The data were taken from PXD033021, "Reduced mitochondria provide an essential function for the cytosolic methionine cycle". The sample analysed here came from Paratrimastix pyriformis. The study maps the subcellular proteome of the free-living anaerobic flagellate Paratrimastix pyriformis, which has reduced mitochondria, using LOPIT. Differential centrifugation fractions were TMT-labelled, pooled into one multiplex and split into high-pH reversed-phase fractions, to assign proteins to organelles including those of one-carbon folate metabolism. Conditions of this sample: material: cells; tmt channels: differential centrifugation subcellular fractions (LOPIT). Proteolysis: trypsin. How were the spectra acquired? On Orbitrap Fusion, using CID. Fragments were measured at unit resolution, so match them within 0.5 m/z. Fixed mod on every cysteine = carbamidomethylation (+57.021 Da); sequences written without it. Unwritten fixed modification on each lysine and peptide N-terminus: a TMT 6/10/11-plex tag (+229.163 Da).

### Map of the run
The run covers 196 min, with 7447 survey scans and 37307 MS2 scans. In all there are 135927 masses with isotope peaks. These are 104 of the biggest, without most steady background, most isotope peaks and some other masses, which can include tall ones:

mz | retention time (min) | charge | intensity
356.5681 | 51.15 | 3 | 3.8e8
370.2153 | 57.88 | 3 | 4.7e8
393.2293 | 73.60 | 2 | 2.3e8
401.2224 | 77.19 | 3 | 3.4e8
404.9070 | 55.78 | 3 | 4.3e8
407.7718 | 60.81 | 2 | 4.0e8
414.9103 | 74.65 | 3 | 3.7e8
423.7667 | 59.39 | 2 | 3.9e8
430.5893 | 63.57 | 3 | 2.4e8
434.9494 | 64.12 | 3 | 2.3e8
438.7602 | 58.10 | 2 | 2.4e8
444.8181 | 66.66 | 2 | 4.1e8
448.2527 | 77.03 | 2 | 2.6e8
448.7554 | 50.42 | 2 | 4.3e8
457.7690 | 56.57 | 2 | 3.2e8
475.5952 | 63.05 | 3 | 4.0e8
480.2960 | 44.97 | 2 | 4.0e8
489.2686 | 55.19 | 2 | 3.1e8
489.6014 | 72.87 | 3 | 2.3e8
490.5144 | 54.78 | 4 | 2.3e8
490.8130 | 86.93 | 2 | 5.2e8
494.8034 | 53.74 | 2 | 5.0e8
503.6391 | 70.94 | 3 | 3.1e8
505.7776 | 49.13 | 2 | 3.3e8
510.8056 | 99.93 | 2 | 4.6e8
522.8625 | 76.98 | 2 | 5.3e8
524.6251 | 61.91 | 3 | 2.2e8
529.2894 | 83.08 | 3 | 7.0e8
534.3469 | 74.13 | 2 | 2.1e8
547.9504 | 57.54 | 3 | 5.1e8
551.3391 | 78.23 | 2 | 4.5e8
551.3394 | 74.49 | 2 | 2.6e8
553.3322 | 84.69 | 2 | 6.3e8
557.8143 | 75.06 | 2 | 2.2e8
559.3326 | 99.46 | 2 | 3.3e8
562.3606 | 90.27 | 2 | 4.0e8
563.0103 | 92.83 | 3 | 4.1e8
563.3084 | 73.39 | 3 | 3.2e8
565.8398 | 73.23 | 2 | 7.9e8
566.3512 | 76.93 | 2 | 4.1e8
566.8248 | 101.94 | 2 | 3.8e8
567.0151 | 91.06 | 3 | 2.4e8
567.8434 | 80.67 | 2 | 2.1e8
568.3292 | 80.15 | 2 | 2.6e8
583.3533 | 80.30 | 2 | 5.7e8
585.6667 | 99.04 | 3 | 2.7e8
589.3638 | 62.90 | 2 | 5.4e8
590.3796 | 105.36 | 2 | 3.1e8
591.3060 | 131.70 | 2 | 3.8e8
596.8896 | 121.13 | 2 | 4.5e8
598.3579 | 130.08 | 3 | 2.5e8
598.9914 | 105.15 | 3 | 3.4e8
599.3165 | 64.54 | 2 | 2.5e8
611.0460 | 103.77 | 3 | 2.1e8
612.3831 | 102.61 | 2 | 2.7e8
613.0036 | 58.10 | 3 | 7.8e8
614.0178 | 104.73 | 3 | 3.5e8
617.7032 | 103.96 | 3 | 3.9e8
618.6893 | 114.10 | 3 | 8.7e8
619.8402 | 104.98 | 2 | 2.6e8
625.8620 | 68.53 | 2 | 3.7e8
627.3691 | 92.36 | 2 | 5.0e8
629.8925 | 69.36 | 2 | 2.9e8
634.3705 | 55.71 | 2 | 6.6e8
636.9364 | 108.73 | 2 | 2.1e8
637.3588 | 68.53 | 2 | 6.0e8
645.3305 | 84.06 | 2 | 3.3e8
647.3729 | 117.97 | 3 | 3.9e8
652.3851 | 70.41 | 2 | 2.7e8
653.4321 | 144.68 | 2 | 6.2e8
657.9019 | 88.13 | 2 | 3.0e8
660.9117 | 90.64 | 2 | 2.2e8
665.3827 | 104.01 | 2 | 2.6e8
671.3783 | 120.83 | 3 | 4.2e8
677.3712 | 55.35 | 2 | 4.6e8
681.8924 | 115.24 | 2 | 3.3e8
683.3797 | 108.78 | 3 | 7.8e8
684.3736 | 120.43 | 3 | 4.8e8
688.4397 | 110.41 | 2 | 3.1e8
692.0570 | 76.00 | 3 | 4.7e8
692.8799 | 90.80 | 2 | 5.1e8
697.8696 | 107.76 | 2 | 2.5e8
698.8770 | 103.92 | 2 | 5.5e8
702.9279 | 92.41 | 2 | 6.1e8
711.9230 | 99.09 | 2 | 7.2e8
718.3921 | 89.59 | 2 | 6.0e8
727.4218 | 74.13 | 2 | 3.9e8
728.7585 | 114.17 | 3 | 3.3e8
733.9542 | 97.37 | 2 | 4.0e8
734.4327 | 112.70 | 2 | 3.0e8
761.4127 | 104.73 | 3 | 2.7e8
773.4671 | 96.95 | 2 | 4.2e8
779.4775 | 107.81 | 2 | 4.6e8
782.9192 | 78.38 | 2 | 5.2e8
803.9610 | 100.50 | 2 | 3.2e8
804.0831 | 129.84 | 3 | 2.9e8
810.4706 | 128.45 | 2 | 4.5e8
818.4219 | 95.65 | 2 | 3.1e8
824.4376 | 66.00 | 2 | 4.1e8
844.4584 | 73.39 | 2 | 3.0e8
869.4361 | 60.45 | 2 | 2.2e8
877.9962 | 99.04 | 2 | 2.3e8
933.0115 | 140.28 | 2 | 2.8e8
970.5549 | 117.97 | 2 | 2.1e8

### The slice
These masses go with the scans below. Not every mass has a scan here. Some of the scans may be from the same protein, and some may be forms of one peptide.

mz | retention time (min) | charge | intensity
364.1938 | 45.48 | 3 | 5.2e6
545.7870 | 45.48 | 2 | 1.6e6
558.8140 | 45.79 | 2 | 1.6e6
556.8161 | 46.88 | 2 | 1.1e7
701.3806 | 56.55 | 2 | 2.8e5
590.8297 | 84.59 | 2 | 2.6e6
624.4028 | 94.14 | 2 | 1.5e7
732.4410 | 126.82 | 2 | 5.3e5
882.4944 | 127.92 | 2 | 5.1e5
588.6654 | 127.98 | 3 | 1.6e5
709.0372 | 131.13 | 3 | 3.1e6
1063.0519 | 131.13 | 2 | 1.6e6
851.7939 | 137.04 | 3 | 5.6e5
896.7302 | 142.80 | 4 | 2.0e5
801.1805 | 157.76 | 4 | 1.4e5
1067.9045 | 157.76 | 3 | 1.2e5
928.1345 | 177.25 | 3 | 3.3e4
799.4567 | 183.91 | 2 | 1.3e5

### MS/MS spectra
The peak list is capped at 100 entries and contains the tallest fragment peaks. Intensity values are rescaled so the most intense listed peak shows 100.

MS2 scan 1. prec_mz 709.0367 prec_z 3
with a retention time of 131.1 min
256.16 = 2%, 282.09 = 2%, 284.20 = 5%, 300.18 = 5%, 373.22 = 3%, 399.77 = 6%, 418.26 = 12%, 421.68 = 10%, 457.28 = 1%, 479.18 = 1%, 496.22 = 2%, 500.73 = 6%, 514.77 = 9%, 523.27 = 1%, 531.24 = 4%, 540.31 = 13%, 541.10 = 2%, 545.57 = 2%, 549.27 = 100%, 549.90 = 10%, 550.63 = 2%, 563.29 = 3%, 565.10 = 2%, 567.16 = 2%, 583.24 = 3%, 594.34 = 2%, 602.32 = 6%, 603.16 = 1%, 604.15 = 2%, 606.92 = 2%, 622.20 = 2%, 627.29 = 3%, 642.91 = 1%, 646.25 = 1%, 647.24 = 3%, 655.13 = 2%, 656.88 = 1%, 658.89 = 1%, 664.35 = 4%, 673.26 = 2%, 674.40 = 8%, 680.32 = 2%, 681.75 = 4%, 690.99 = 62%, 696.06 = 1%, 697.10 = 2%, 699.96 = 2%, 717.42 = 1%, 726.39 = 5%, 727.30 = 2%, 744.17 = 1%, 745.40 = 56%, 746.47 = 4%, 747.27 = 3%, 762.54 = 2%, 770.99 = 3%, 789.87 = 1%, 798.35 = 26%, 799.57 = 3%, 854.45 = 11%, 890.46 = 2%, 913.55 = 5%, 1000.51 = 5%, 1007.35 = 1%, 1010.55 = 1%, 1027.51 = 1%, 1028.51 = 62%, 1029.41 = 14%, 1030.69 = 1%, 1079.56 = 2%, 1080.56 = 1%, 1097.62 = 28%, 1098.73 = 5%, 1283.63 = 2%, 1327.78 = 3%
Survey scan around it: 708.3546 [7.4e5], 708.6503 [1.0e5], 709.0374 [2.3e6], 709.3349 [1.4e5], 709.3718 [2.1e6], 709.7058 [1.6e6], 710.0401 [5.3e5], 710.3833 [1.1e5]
Match: AMLEAPWPSDPVALNER (99%)
From: Narbonolide/10-deoxymethynolide synthase PikA1 (PAPYR_8948, A0ABQ8U9J5)
Labelled peaks: 399.77 y7++ | 418.26 y3 | 421.68 b6++ | 500.73 y9++ | 514.77 b7++ | 531.24 y4 | 540.31 y10-H2O++ | 549.27 y10++ | 563.29 b8++ | 602.32 y5 | 603.16 y5 iso1 | 606.92 b9++ | 664.35 b10++ | 674.40 b4 | 690.99 y12++ | 726.39 y13++ | 745.40 b5 | 746.47 b5 iso1 | 762.54 b12++ | 798.35 y7 | 854.45 b14++ | 913.55 y8 | 1000.51 y9 | 1028.51 b7 | 1029.41 b7 iso1 | 1097.62 y10 | 1098.73 y10 iso1 | 1283.63 y11 | 1327.78 b10

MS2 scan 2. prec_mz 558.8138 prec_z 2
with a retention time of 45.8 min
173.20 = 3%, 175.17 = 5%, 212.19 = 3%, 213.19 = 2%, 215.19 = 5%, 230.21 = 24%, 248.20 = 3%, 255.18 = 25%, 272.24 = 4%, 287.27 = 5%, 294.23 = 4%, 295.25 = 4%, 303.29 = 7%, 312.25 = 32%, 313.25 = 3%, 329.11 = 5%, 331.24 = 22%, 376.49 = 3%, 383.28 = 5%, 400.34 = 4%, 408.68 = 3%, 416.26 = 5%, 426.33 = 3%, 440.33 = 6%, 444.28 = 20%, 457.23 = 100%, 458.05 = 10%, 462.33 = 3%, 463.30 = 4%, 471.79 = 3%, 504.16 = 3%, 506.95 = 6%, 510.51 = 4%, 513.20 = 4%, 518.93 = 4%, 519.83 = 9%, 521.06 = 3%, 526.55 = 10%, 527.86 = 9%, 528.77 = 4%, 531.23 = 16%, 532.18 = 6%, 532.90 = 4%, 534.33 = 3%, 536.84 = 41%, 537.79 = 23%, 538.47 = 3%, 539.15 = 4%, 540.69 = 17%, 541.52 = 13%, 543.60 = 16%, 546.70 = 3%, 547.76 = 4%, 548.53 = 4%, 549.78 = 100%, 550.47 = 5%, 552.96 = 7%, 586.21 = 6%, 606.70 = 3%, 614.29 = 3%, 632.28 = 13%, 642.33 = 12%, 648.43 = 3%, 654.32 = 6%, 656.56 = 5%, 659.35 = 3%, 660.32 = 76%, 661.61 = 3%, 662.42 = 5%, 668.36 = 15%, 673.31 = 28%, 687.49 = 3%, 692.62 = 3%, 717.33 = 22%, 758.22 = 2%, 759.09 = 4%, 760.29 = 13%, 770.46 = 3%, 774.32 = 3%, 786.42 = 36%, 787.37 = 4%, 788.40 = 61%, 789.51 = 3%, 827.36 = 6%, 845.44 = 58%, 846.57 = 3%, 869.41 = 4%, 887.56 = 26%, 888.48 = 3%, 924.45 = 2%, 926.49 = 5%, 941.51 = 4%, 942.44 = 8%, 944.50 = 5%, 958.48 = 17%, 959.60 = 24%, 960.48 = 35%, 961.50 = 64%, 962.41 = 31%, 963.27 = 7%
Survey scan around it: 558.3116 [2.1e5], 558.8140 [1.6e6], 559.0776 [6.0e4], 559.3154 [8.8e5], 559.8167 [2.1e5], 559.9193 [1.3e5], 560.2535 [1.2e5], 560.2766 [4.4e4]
Match: TLSEGAGPR (99%)
From: U-box domain-containing protein (PAPYR_4097, A0ABQ8UQ88)
Labelled peaks: 175.17 y1 | 255.18 y2-NH3 | 272.24 y2 | 303.29 a1 | 329.11 y3 | 331.24 b1 | 416.26 a2 | 426.33 b2-H2O | 444.28 b2 | 457.23 y5 | 458.05 y5 iso1 | 531.23 b3 | 532.18 b3 iso1 | 549.78 p-H2O++ | 586.21 y6 | 642.33 b4-H2O | 660.32 b4 | 673.31 y7 | 717.33 b5 | 770.46 b6-H2O | 786.42 y8 | 787.37 y8 iso1 | 788.40 b6 | 789.51 b6 iso1 | 827.36 b7-H2O | 845.44 b7 | 846.57 b7 iso1 | 924.45 b8-H2O | 942.44 b8

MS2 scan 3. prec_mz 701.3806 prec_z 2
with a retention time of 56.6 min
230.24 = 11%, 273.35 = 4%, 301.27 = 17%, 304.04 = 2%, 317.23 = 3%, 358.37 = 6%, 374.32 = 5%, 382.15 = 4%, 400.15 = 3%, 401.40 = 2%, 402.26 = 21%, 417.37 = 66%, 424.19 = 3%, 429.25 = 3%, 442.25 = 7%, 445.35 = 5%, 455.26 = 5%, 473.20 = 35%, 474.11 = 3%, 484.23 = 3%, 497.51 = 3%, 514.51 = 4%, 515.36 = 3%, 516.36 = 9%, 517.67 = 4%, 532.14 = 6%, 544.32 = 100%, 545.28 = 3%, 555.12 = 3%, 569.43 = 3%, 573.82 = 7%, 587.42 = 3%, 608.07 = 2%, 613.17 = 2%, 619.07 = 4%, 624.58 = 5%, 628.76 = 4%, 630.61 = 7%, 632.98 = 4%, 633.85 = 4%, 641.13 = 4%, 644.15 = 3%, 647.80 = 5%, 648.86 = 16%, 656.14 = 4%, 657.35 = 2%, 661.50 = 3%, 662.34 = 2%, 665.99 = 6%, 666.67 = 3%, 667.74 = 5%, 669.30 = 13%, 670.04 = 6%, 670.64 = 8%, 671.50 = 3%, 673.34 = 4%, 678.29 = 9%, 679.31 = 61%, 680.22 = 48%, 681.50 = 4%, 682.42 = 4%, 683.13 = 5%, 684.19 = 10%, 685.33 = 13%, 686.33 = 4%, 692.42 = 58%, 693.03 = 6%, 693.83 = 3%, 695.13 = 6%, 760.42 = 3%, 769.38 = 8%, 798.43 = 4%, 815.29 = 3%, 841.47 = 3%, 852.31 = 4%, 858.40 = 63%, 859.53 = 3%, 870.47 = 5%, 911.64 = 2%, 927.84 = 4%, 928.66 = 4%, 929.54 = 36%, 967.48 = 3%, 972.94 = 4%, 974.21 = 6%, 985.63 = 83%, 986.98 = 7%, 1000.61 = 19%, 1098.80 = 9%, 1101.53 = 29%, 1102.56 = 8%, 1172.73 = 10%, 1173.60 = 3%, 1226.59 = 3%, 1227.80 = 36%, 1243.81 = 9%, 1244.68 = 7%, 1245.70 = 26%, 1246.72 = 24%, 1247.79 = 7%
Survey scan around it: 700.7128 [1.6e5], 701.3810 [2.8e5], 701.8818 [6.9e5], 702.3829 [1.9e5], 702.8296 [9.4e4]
Match: ATAAPQTDLER (99%)
From: Narbonolide/10-deoxymethynolide synthase PikA1 (PAPYR_8948, A0ABQ8U9J5)
Labelled peaks: 273.35 a1 | 301.27 b1 | 374.32 a2 | 402.26 b2 | 417.37 y3 | 445.35 a3 | 455.26 b3-H2O | 473.20 b3 | 474.11 b3 iso1 | 516.36 a4 | 544.32 b4 | 545.28 b4 iso1 | 692.42 p-H2O++ | 769.38 b6 | 841.47 y7-NH3 | 858.40 y7 | 859.53 y7 iso1 | 870.47 b7 | 929.54 y8 | 967.48 b8-H2O | 985.63 b8 | 1000.61 y9 | 1098.80 b9 | 1101.53 y10 | 1102.56 y10 iso1 | 1227.80 b10

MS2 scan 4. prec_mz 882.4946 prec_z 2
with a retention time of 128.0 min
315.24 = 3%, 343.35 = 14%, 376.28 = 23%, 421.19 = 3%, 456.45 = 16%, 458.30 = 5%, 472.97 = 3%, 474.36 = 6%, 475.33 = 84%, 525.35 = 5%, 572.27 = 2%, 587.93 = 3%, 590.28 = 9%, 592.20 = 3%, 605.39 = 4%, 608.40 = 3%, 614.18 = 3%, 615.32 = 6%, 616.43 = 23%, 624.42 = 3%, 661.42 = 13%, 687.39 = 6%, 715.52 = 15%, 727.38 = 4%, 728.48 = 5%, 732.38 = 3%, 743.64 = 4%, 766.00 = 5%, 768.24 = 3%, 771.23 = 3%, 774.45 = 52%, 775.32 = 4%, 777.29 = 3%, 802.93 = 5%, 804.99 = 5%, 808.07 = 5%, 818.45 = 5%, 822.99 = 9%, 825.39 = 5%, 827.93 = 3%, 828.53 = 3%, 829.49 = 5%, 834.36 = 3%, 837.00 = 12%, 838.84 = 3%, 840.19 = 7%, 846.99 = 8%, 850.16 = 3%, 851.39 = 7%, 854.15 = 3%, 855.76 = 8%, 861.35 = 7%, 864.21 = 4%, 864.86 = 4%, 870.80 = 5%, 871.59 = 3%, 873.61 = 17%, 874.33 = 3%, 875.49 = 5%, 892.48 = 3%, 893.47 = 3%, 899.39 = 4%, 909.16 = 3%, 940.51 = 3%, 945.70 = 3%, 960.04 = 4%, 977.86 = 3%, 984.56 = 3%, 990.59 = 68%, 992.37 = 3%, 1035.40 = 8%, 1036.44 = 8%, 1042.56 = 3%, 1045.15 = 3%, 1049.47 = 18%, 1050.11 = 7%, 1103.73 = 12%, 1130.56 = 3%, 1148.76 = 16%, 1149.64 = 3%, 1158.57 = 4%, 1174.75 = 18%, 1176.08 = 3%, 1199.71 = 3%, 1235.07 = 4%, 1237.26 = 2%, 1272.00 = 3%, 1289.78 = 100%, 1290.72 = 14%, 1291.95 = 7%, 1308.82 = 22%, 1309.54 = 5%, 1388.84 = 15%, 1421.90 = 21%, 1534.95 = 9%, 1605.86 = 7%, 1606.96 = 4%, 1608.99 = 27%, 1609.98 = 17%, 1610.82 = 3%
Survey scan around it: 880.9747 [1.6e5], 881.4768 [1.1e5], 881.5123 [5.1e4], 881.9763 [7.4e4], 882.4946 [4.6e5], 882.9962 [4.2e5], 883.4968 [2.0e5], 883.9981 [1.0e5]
Match: LLCVCDLADVK (99%)
From: Narbonolide/10-deoxymethynolide synthase PikA1 (PAPYR_8948, A0ABQ8U9J5)
Labelled peaks: 315.24 a1 | 343.35 b1 | 376.28 y1 | 456.45 b2 | 475.33 y2 | 590.28 y3 | 616.43 b3 | 661.42 y4 | 715.52 b4 | 774.45 y5 | 775.32 y5 iso1 | 873.61 p-H2O++ | 875.49 b5 | 990.59 b6 | 1049.47 y7 | 1103.73 b7 | 1148.76 y8 | 1149.64 y8 iso1 | 1174.75 b8 | 1289.78 b9 | 1290.72 b9 iso1 | 1308.82 y9 | 1388.84 b10 | 1421.90 y10

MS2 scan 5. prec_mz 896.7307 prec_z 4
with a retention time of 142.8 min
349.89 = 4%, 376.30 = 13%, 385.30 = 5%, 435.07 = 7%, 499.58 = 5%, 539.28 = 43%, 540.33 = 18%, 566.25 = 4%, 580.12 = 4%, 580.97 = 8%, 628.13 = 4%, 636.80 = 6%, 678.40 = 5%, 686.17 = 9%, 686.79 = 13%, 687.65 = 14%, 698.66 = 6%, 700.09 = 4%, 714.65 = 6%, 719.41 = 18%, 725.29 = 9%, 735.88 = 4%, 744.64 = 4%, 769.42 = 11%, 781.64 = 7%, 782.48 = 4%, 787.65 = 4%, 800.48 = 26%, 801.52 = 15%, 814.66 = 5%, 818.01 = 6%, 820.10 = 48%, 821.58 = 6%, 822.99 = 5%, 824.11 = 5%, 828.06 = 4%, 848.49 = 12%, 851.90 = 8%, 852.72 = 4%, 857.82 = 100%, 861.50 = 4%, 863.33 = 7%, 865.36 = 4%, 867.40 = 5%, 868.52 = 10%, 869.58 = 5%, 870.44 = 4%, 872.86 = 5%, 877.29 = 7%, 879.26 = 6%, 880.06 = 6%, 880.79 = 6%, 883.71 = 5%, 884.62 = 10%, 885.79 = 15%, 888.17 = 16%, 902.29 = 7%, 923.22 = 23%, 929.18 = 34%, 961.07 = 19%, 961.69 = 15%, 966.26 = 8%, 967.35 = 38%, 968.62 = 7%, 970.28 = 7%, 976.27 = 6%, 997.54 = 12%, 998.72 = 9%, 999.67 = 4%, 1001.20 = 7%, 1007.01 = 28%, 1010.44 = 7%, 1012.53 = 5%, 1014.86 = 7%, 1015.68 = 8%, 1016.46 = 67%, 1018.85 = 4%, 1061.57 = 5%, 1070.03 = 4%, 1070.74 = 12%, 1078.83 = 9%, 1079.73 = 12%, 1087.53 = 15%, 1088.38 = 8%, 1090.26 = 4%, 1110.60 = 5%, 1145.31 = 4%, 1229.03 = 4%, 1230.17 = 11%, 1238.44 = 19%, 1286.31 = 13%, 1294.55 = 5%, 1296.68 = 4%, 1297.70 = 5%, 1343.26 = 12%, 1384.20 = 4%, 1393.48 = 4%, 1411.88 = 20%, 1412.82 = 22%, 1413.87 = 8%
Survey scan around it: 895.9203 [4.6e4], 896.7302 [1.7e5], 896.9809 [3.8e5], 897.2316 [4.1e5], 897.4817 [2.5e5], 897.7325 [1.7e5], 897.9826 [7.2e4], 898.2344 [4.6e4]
Match: LQQVAVELGEDPHERPEWNLLTNFYK (99%)
From: Dynein regulatory complex subunit 2 (PAPYR_6326, A0ABQ8UK17)
Labelled peaks: 376.30 y1 | 539.28 y2 | 540.33 y2 iso1 | 698.66 b4 | 725.29 y15+++ | 769.42 b5 | 800.48 y4 | 801.52 y4 iso1 | 820.10 b19+++ | 857.82 b20+++ | 868.52 b6 | 869.58 b6 iso1 | 888.17 b14++ | 929.18 b22+++ | 961.07 y13-H2O++ or b23-H2O+++ | 966.26 b15++ | 970.28 y13++ | 997.54 b7 or y6-NH3 | 1087.53 y15++ | 1296.68 b10 | 1411.88 b11 | 1412.82 b11 iso1

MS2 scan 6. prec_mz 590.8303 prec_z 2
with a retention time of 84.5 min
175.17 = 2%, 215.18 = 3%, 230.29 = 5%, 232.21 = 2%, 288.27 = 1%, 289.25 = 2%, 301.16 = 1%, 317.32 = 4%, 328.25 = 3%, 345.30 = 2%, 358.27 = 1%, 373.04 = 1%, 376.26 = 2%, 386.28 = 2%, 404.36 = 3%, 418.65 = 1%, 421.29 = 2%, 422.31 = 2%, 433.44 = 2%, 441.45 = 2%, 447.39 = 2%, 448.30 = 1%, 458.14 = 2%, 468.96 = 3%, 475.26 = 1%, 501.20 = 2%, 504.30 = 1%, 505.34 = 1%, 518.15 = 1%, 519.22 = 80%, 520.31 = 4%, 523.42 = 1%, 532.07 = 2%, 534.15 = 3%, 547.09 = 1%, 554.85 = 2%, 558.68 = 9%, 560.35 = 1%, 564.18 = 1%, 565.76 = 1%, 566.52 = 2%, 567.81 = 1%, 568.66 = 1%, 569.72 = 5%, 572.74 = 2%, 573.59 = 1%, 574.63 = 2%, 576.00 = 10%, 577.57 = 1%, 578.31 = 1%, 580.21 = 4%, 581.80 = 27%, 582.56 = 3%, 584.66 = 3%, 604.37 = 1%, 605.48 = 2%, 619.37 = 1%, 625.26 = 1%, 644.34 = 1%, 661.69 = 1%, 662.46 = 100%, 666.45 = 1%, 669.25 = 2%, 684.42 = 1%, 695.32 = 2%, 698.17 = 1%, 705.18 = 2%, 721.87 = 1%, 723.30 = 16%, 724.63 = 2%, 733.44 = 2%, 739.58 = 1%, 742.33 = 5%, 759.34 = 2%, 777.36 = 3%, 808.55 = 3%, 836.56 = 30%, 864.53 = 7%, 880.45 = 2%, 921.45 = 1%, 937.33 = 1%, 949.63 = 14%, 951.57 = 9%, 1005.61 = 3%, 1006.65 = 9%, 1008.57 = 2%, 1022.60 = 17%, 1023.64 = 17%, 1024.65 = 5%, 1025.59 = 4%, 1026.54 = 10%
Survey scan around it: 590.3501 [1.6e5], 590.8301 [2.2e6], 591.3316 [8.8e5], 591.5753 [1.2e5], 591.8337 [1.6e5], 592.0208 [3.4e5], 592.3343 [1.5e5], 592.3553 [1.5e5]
Match: SSDGFLIGR (99%)
From: Hapless 2 (PAPYR_8205, A0ABQ8UEL8)
Labelled peaks: 215.18 y2-NH3 | 317.32 b1 | 328.25 y3-NH3 | 376.26 a2 | 404.36 b2 | 519.22 b3 | 520.31 b3 iso1 | 581.80 p-H2O++ | 605.48 y5 | 662.46 y6 | 723.30 b5 | 808.55 a6 | 836.56 b6 | 864.53 y8 | 949.63 b7 | 1006.65 b8

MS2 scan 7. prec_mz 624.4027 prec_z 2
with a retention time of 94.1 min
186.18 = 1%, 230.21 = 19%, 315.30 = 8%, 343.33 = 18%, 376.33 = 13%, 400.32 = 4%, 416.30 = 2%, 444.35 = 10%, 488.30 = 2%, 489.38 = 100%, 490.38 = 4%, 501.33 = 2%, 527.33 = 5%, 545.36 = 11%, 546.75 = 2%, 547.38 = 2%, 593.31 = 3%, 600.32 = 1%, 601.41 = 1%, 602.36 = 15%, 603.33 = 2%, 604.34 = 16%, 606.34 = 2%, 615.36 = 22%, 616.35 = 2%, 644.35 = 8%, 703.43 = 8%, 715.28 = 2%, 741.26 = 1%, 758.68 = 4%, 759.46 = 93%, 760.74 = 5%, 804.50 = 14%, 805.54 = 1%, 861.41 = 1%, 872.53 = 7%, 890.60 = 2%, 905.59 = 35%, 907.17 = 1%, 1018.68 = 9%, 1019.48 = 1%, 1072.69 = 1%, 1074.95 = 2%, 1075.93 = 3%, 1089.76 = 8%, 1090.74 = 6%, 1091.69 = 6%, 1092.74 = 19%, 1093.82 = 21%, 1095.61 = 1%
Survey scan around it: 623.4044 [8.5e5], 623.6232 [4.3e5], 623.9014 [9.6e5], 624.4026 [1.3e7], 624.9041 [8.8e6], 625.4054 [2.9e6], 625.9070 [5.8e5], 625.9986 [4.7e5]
Match: LTTVDLK (99%)
From: Narbonolide/10-deoxymethynolide synthase PikA1 (PAPYR_8948, A0ABQ8U9J5)
Labelled peaks: 315.30 a1 | 343.33 b1 | 376.33 y1 | 416.30 a2 | 444.35 b2 | 489.38 y2 | 490.38 y2 iso1 | 527.33 b3-H2O | 545.36 b3 | 604.34 y3 | 615.36 p-H2O++ | 644.35 b4 | 703.43 y4 | 759.46 b5 | 804.50 y5 | 805.54 y5 iso1 | 872.53 b6 | 905.59 y6

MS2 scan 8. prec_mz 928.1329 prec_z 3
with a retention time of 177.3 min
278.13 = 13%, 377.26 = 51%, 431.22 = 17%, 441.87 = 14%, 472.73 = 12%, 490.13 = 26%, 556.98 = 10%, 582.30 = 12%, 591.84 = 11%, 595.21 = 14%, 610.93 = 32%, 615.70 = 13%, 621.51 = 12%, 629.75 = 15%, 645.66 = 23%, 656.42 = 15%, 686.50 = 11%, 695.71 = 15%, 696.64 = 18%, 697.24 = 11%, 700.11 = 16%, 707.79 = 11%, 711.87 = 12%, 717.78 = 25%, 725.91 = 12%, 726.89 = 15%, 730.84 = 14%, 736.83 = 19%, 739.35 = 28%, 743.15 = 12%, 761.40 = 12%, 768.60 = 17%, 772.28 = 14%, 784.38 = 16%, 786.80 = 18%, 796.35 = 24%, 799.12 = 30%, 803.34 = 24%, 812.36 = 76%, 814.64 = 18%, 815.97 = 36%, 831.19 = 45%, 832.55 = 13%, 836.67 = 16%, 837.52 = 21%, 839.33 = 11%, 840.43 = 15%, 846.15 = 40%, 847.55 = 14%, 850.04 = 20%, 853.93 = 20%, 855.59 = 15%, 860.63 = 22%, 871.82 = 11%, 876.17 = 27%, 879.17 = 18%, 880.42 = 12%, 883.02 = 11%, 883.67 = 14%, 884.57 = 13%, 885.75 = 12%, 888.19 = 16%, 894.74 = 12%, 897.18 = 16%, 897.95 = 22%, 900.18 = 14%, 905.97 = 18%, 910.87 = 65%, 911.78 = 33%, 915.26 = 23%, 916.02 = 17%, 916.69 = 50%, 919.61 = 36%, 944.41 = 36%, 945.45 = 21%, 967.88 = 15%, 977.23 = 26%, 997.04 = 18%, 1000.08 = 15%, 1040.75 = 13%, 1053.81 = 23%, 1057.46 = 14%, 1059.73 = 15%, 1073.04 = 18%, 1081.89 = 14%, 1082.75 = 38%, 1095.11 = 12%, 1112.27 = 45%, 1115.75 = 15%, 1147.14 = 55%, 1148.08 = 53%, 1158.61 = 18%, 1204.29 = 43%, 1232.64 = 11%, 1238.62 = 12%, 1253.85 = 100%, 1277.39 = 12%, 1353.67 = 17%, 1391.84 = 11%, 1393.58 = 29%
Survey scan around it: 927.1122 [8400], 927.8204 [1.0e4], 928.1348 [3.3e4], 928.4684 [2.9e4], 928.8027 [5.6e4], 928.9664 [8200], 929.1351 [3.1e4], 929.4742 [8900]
Match: YLDGISVNEAVMTQSNPLMIVN[Deamidated]GS (50%); YLDGISVNEAVMTQSN[Deamidated]PLMIVNGS (10%)
From: Dynein regulatory complex subunit 2 (PAPYR_6326, A0ABQ8UK17), if the peptide is right
Labelled peaks, taking the likeliest candidate: 278.13 y3 | 377.26 y4 | 490.13 y5 | 761.40 b12++ | 812.36 b13++ | 831.19 y8 | 919.61 b15++ | 1147.14 b19++

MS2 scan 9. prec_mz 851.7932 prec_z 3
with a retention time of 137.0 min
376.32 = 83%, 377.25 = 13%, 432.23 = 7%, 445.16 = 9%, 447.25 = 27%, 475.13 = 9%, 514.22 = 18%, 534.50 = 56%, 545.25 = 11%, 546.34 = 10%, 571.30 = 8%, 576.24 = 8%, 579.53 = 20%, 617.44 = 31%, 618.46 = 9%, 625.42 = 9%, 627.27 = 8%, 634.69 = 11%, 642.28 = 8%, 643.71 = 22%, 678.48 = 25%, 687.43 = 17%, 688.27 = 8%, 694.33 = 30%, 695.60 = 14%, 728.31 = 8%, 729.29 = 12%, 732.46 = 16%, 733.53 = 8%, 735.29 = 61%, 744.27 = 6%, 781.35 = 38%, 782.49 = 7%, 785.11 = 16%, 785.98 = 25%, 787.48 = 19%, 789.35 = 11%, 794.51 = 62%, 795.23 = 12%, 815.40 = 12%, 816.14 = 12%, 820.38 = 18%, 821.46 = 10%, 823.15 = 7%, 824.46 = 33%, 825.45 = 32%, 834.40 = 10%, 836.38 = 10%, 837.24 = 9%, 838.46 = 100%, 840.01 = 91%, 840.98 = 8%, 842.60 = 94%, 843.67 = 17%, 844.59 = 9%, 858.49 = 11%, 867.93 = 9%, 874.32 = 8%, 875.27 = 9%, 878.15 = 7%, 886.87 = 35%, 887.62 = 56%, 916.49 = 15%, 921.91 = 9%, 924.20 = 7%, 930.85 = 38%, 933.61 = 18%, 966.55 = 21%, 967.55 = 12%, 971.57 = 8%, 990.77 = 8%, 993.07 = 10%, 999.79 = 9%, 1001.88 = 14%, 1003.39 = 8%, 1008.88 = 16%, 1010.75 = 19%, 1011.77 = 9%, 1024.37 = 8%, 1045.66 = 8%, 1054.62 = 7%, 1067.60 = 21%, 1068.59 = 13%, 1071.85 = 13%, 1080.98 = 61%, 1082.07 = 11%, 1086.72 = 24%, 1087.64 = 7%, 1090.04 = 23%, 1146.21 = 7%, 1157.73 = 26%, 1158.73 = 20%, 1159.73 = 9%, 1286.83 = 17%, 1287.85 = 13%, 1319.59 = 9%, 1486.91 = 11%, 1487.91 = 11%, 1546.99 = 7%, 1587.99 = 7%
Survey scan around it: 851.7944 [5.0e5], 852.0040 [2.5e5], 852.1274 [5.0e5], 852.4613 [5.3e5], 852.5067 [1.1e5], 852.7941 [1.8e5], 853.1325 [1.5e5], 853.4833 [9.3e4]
Match: IVEASLPAFESLTQGSCSAK (99%)
From: Hapless 2 (PAPYR_8205, A0ABQ8UEL8)
Labelled peaks: 376.32 y1 | 377.25 y1 iso1 | 447.25 y2 | 534.50 y3 or y8++ | 678.48 b11-H2O++ | 687.43 b11++ | 694.33 y4 | 735.29 b12-H2O++ | 744.27 b12++ | 781.35 y5 | 782.49 y5 iso1 | 794.51 b13++ | 824.46 b6-H2O | 838.46 y6 | 842.60 b6 | 843.67 b6 iso1 | 858.49 b14++ | 878.15 b15-H2O++ | 886.87 b15++ | 930.85 b16++ | 966.55 y7 | 967.55 y7 iso1 | 1010.75 b8 or b17++ | 1067.60 y8 | 1068.59 y8 iso1 | 1157.73 b9 | 1158.73 b9 iso1 | 1286.83 b10 | 1287.85 b10 iso1 | 1486.91 b12 | 1487.91 b12 iso1 | 1587.99 b13

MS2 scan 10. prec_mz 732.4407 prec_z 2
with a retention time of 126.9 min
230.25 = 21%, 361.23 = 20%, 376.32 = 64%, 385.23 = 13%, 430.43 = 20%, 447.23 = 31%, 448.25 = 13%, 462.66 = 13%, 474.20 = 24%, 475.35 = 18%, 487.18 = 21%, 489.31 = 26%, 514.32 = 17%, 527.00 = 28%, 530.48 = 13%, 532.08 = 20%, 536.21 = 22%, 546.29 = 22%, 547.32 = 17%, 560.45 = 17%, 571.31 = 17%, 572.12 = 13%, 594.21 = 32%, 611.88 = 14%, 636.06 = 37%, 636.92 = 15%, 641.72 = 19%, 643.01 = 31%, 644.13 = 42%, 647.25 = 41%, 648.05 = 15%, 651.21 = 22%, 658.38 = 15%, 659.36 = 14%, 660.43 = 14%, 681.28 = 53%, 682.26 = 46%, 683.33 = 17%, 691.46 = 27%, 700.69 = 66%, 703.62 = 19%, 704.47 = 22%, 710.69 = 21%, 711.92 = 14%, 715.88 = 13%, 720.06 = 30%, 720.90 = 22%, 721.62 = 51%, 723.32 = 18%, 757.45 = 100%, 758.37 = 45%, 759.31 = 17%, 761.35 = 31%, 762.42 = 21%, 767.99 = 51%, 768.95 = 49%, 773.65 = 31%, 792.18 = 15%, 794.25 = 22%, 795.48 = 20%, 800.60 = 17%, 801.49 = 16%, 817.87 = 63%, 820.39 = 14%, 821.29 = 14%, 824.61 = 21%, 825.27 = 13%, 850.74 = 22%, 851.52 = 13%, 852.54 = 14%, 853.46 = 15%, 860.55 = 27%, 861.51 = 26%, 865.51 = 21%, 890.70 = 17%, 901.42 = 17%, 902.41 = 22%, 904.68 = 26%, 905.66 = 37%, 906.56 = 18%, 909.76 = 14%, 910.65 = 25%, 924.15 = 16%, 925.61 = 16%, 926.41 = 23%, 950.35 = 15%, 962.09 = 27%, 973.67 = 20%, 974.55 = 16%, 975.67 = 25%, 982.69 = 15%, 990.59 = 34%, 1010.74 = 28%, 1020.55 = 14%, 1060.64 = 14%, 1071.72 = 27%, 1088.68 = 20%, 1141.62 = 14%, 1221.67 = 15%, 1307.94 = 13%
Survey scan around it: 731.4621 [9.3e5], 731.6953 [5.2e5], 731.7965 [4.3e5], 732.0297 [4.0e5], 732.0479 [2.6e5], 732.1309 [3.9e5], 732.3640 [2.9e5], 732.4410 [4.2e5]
Match: MLGLEMAIK (90%)
From: U-box domain-containing protein (PAPYR_4097, A0ABQ8UQ88)
Labelled peaks: 361.23 b1 | 376.32 y1 | 474.20 b2 | 489.31 y2 | 560.45 y3 | 691.46 y4 | 820.39 y5 | 990.59 y7 | 1088.68 b8

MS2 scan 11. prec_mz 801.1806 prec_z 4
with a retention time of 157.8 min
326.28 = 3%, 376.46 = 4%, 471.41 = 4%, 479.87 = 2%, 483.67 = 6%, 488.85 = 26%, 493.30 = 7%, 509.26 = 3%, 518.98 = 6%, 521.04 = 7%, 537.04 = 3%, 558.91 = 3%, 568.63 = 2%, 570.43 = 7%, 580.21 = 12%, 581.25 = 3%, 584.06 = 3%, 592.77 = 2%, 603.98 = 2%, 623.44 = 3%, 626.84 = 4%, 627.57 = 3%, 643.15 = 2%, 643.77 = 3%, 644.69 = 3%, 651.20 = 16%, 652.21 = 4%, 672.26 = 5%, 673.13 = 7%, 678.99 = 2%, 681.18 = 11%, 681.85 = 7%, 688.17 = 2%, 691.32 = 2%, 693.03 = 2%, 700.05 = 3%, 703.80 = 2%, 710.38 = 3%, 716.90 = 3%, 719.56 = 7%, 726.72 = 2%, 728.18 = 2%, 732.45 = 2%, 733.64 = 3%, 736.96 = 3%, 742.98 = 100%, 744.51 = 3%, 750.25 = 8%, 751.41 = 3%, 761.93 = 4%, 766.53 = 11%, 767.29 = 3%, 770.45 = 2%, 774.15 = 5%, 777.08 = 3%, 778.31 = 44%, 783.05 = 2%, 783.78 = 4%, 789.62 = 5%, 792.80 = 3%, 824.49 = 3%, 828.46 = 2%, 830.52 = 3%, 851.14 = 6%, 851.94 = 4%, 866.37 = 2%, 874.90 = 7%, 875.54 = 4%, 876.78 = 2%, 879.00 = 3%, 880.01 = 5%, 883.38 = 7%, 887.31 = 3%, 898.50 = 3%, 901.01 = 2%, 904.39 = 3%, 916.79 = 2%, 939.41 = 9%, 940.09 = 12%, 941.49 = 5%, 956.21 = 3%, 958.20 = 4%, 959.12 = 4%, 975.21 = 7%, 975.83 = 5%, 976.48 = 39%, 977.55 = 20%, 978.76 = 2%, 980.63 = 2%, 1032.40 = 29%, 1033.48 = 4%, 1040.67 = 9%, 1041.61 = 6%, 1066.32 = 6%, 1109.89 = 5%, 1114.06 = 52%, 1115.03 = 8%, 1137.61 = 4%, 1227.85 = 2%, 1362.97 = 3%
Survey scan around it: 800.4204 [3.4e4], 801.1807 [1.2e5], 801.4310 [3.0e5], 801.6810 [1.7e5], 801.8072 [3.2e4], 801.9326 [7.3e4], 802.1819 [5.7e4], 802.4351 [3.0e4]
Match: VPVNMTLSDVLRPLIANYPEVASCSAR (99%)
From: U-box domain-containing protein (PAPYR_4097, A0ABQ8UQ88)
Labelled peaks: 488.85 y9++ | 580.21 y5 | 581.25 y5 iso1 | 651.20 y6 | 652.21 y6 iso1 | 750.25 y7 | 751.41 y7 iso1 | 770.45 b5 | 939.41 b15++ | 976.48 y9 | 977.55 y9 iso1 | 1032.40 b17++ | 1114.06 b18++

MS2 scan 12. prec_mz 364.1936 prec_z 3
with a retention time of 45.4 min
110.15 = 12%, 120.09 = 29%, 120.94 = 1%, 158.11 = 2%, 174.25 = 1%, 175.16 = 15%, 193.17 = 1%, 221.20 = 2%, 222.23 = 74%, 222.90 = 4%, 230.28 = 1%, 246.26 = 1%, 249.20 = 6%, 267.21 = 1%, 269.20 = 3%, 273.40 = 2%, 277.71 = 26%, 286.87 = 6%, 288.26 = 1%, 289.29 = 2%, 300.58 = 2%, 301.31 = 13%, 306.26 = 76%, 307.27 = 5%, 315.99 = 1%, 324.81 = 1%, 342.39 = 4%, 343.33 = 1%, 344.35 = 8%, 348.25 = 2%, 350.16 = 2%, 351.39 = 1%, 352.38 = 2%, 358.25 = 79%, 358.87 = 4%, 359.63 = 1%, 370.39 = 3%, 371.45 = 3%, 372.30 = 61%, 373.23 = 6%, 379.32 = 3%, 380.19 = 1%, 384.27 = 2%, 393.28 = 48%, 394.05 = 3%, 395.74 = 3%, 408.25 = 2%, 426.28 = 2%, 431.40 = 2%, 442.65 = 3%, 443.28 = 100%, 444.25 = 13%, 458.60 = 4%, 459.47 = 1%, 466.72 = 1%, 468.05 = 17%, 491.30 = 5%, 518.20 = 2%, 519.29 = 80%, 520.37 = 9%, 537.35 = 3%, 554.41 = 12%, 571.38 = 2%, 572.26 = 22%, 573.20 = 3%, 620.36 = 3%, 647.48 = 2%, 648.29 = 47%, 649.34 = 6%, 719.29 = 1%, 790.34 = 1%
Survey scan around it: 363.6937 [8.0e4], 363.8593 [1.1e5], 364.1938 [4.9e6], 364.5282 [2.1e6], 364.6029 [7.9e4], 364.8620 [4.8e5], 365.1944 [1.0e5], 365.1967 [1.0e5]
Match: AAFEHMR (99%)
From: Narbonolide/10-deoxymethynolide synthase PikA1 (PAPYR_8948, A0ABQ8U9J5)
Labelled peaks: 110.15 immonium H | 120.09 immonium F | 175.16 y1 | 222.23 y3++ | 277.71 y4-H2O++ | 286.87 y4++ | 301.31 b1 | 306.26 y2 | 344.35 a2 | 358.25 p-H2O+++ | 372.30 b2 | 373.23 b2 iso1 | 393.28 b5++ | 395.74 y6++ | 443.28 y3 | 444.25 y3 iso1 | 491.30 a3 | 519.29 b3 | 520.37 b3 iso1 | 572.26 y4 | 573.20 y4 iso1 | 648.29 b4 | 649.34 b4 iso1

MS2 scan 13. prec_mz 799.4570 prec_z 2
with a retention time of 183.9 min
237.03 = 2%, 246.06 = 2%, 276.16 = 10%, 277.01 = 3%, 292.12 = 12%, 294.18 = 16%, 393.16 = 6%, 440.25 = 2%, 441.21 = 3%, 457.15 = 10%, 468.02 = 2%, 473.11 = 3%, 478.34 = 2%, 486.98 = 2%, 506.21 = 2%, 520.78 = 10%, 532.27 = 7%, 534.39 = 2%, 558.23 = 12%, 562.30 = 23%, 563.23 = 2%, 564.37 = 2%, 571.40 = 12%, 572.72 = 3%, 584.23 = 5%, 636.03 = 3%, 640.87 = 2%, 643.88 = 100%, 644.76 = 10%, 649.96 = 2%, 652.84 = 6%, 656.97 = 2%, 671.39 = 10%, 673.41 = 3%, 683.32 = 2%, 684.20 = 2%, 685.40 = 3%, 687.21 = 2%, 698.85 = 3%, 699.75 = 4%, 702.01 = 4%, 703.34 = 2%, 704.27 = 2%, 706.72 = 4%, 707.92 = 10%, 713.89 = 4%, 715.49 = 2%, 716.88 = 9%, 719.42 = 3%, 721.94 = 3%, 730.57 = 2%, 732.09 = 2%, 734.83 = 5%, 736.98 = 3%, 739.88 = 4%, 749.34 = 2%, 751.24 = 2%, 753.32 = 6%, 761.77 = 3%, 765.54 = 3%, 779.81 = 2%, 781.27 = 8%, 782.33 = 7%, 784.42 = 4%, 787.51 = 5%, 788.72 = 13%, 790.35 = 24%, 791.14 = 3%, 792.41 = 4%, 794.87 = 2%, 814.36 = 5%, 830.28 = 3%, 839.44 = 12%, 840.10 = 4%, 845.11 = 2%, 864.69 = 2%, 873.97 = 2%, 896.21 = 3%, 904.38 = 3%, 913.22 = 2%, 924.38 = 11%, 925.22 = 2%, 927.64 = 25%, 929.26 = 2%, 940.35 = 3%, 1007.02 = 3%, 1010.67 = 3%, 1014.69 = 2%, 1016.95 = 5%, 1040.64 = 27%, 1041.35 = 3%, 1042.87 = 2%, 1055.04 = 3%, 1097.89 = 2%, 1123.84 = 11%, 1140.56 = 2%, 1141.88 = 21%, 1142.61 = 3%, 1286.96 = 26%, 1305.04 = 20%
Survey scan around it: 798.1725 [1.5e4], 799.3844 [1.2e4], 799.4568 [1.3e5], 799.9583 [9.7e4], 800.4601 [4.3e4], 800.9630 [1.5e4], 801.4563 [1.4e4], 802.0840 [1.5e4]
Match: QILTEILTYQF (98%)
From: Narbonolide/10-deoxymethynolide synthase PikA1 (PAPYR_8948, A0ABQ8U9J5)
Labelled peaks: 276.16 y2-H2O | 294.18 y2 | 457.15 y3 | 558.23 y4 | 671.39 y5 | 685.40 b4 | 784.42 y6 | 790.35 p-H2O++ | 927.64 b6 | 1014.69 y8 | 1040.64 b7 | 1123.84 b8-H2O | 1141.88 b8 | 1286.96 b9-H2O | 1305.04 b9

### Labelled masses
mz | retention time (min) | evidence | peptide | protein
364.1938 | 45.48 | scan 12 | AAFEHMR | Narbonolide/10-deoxymethynolide synthase PikA1 (A0ABQ8U9J5)
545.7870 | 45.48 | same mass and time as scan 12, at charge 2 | AAFEHMR | Narbonolide/10-deoxymethynolide synthase PikA1 (A0ABQ8U9J5)
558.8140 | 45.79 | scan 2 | TLSEGAGPR | U-box domain-containing protein (A0ABQ8UQ88)
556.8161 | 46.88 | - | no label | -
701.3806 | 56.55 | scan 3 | ATAAPQTDLER | Narbonolide/10-deoxymethynolide synthase PikA1 (A0ABQ8U9J5)
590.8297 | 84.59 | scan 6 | SSDGFLIGR | Hapless 2 (A0ABQ8UEL8)
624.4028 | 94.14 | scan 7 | LTTVDLK | Narbonolide/10-deoxymethynolide synthase PikA1 (A0ABQ8U9J5)
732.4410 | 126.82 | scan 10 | MLGLEMAIK | U-box domain-containing protein (A0ABQ8UQ88)
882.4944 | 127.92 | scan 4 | LLCVCDLADVK | Narbonolide/10-deoxymethynolide synthase PikA1 (A0ABQ8U9J5)
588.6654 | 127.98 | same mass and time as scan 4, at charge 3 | LLCVCDLADVK | Narbonolide/10-deoxymethynolide synthase PikA1 (A0ABQ8U9J5)
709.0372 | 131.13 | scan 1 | AMLEAPWPSDPVALNER | Narbonolide/10-deoxymethynolide synthase PikA1 (A0ABQ8U9J5)
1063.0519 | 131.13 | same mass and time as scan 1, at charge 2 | AMLEAPWPSDPVALNER | Narbonolide/10-deoxymethynolide synthase PikA1 (A0ABQ8U9J5)
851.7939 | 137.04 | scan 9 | IVEASLPAFESLTQGSCSAK | Hapless 2 (A0ABQ8UEL8)
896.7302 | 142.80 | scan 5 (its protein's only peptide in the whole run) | LQQVAVELGEDPHERPEWNLLTNFYK | Dynein regulatory complex subunit 2 (A0ABQ8UK17) (rests on one peptide)
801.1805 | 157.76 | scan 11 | VPVNMTLSDVLRPLIANYPEVASCSAR | U-box domain-containing protein (A0ABQ8UQ88)
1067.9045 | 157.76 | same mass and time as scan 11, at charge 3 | VPVNMTLSDVLRPLIANYPEVASCSAR | U-box domain-containing protein (A0ABQ8UQ88)
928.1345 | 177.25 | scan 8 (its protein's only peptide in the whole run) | YLDGISVNEAVMTQSNPLMIVN[Deamidated]GS (uncertain) | Dynein regulatory complex subunit 2 (A0ABQ8UK17), if the peptide is right (rests on one peptide)
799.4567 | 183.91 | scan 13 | QILTEILTYQF | Narbonolide/10-deoxymethynolide synthase PikA1 (A0ABQ8U9J5)

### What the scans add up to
- Scans 1, 3, 4, 7, 12 and 13: 6 peptides of Narbonolide/10-deoxymethynolide synthase PikA1 (PAPYR_8948, A0ABQ8U9J5). These scans cover residues 15708-15714, 15837-15843, 15865-15875, 16071-16087, 16090-16100 and 16464-16474 of its 17079 residues.
- Scans 2, 10 and 11: 3 peptides of U-box domain-containing protein (PAPYR_4097, A0ABQ8UQ88). These scans cover residues 254-262, 460-486 and 623-631 of its 917 residues.
- Scans 6 and 9: 2 peptides of Hapless 2 (PAPYR_8205, A0ABQ8UEL8). These scans cover residues 226-234 and 386-405 of its 653 residues.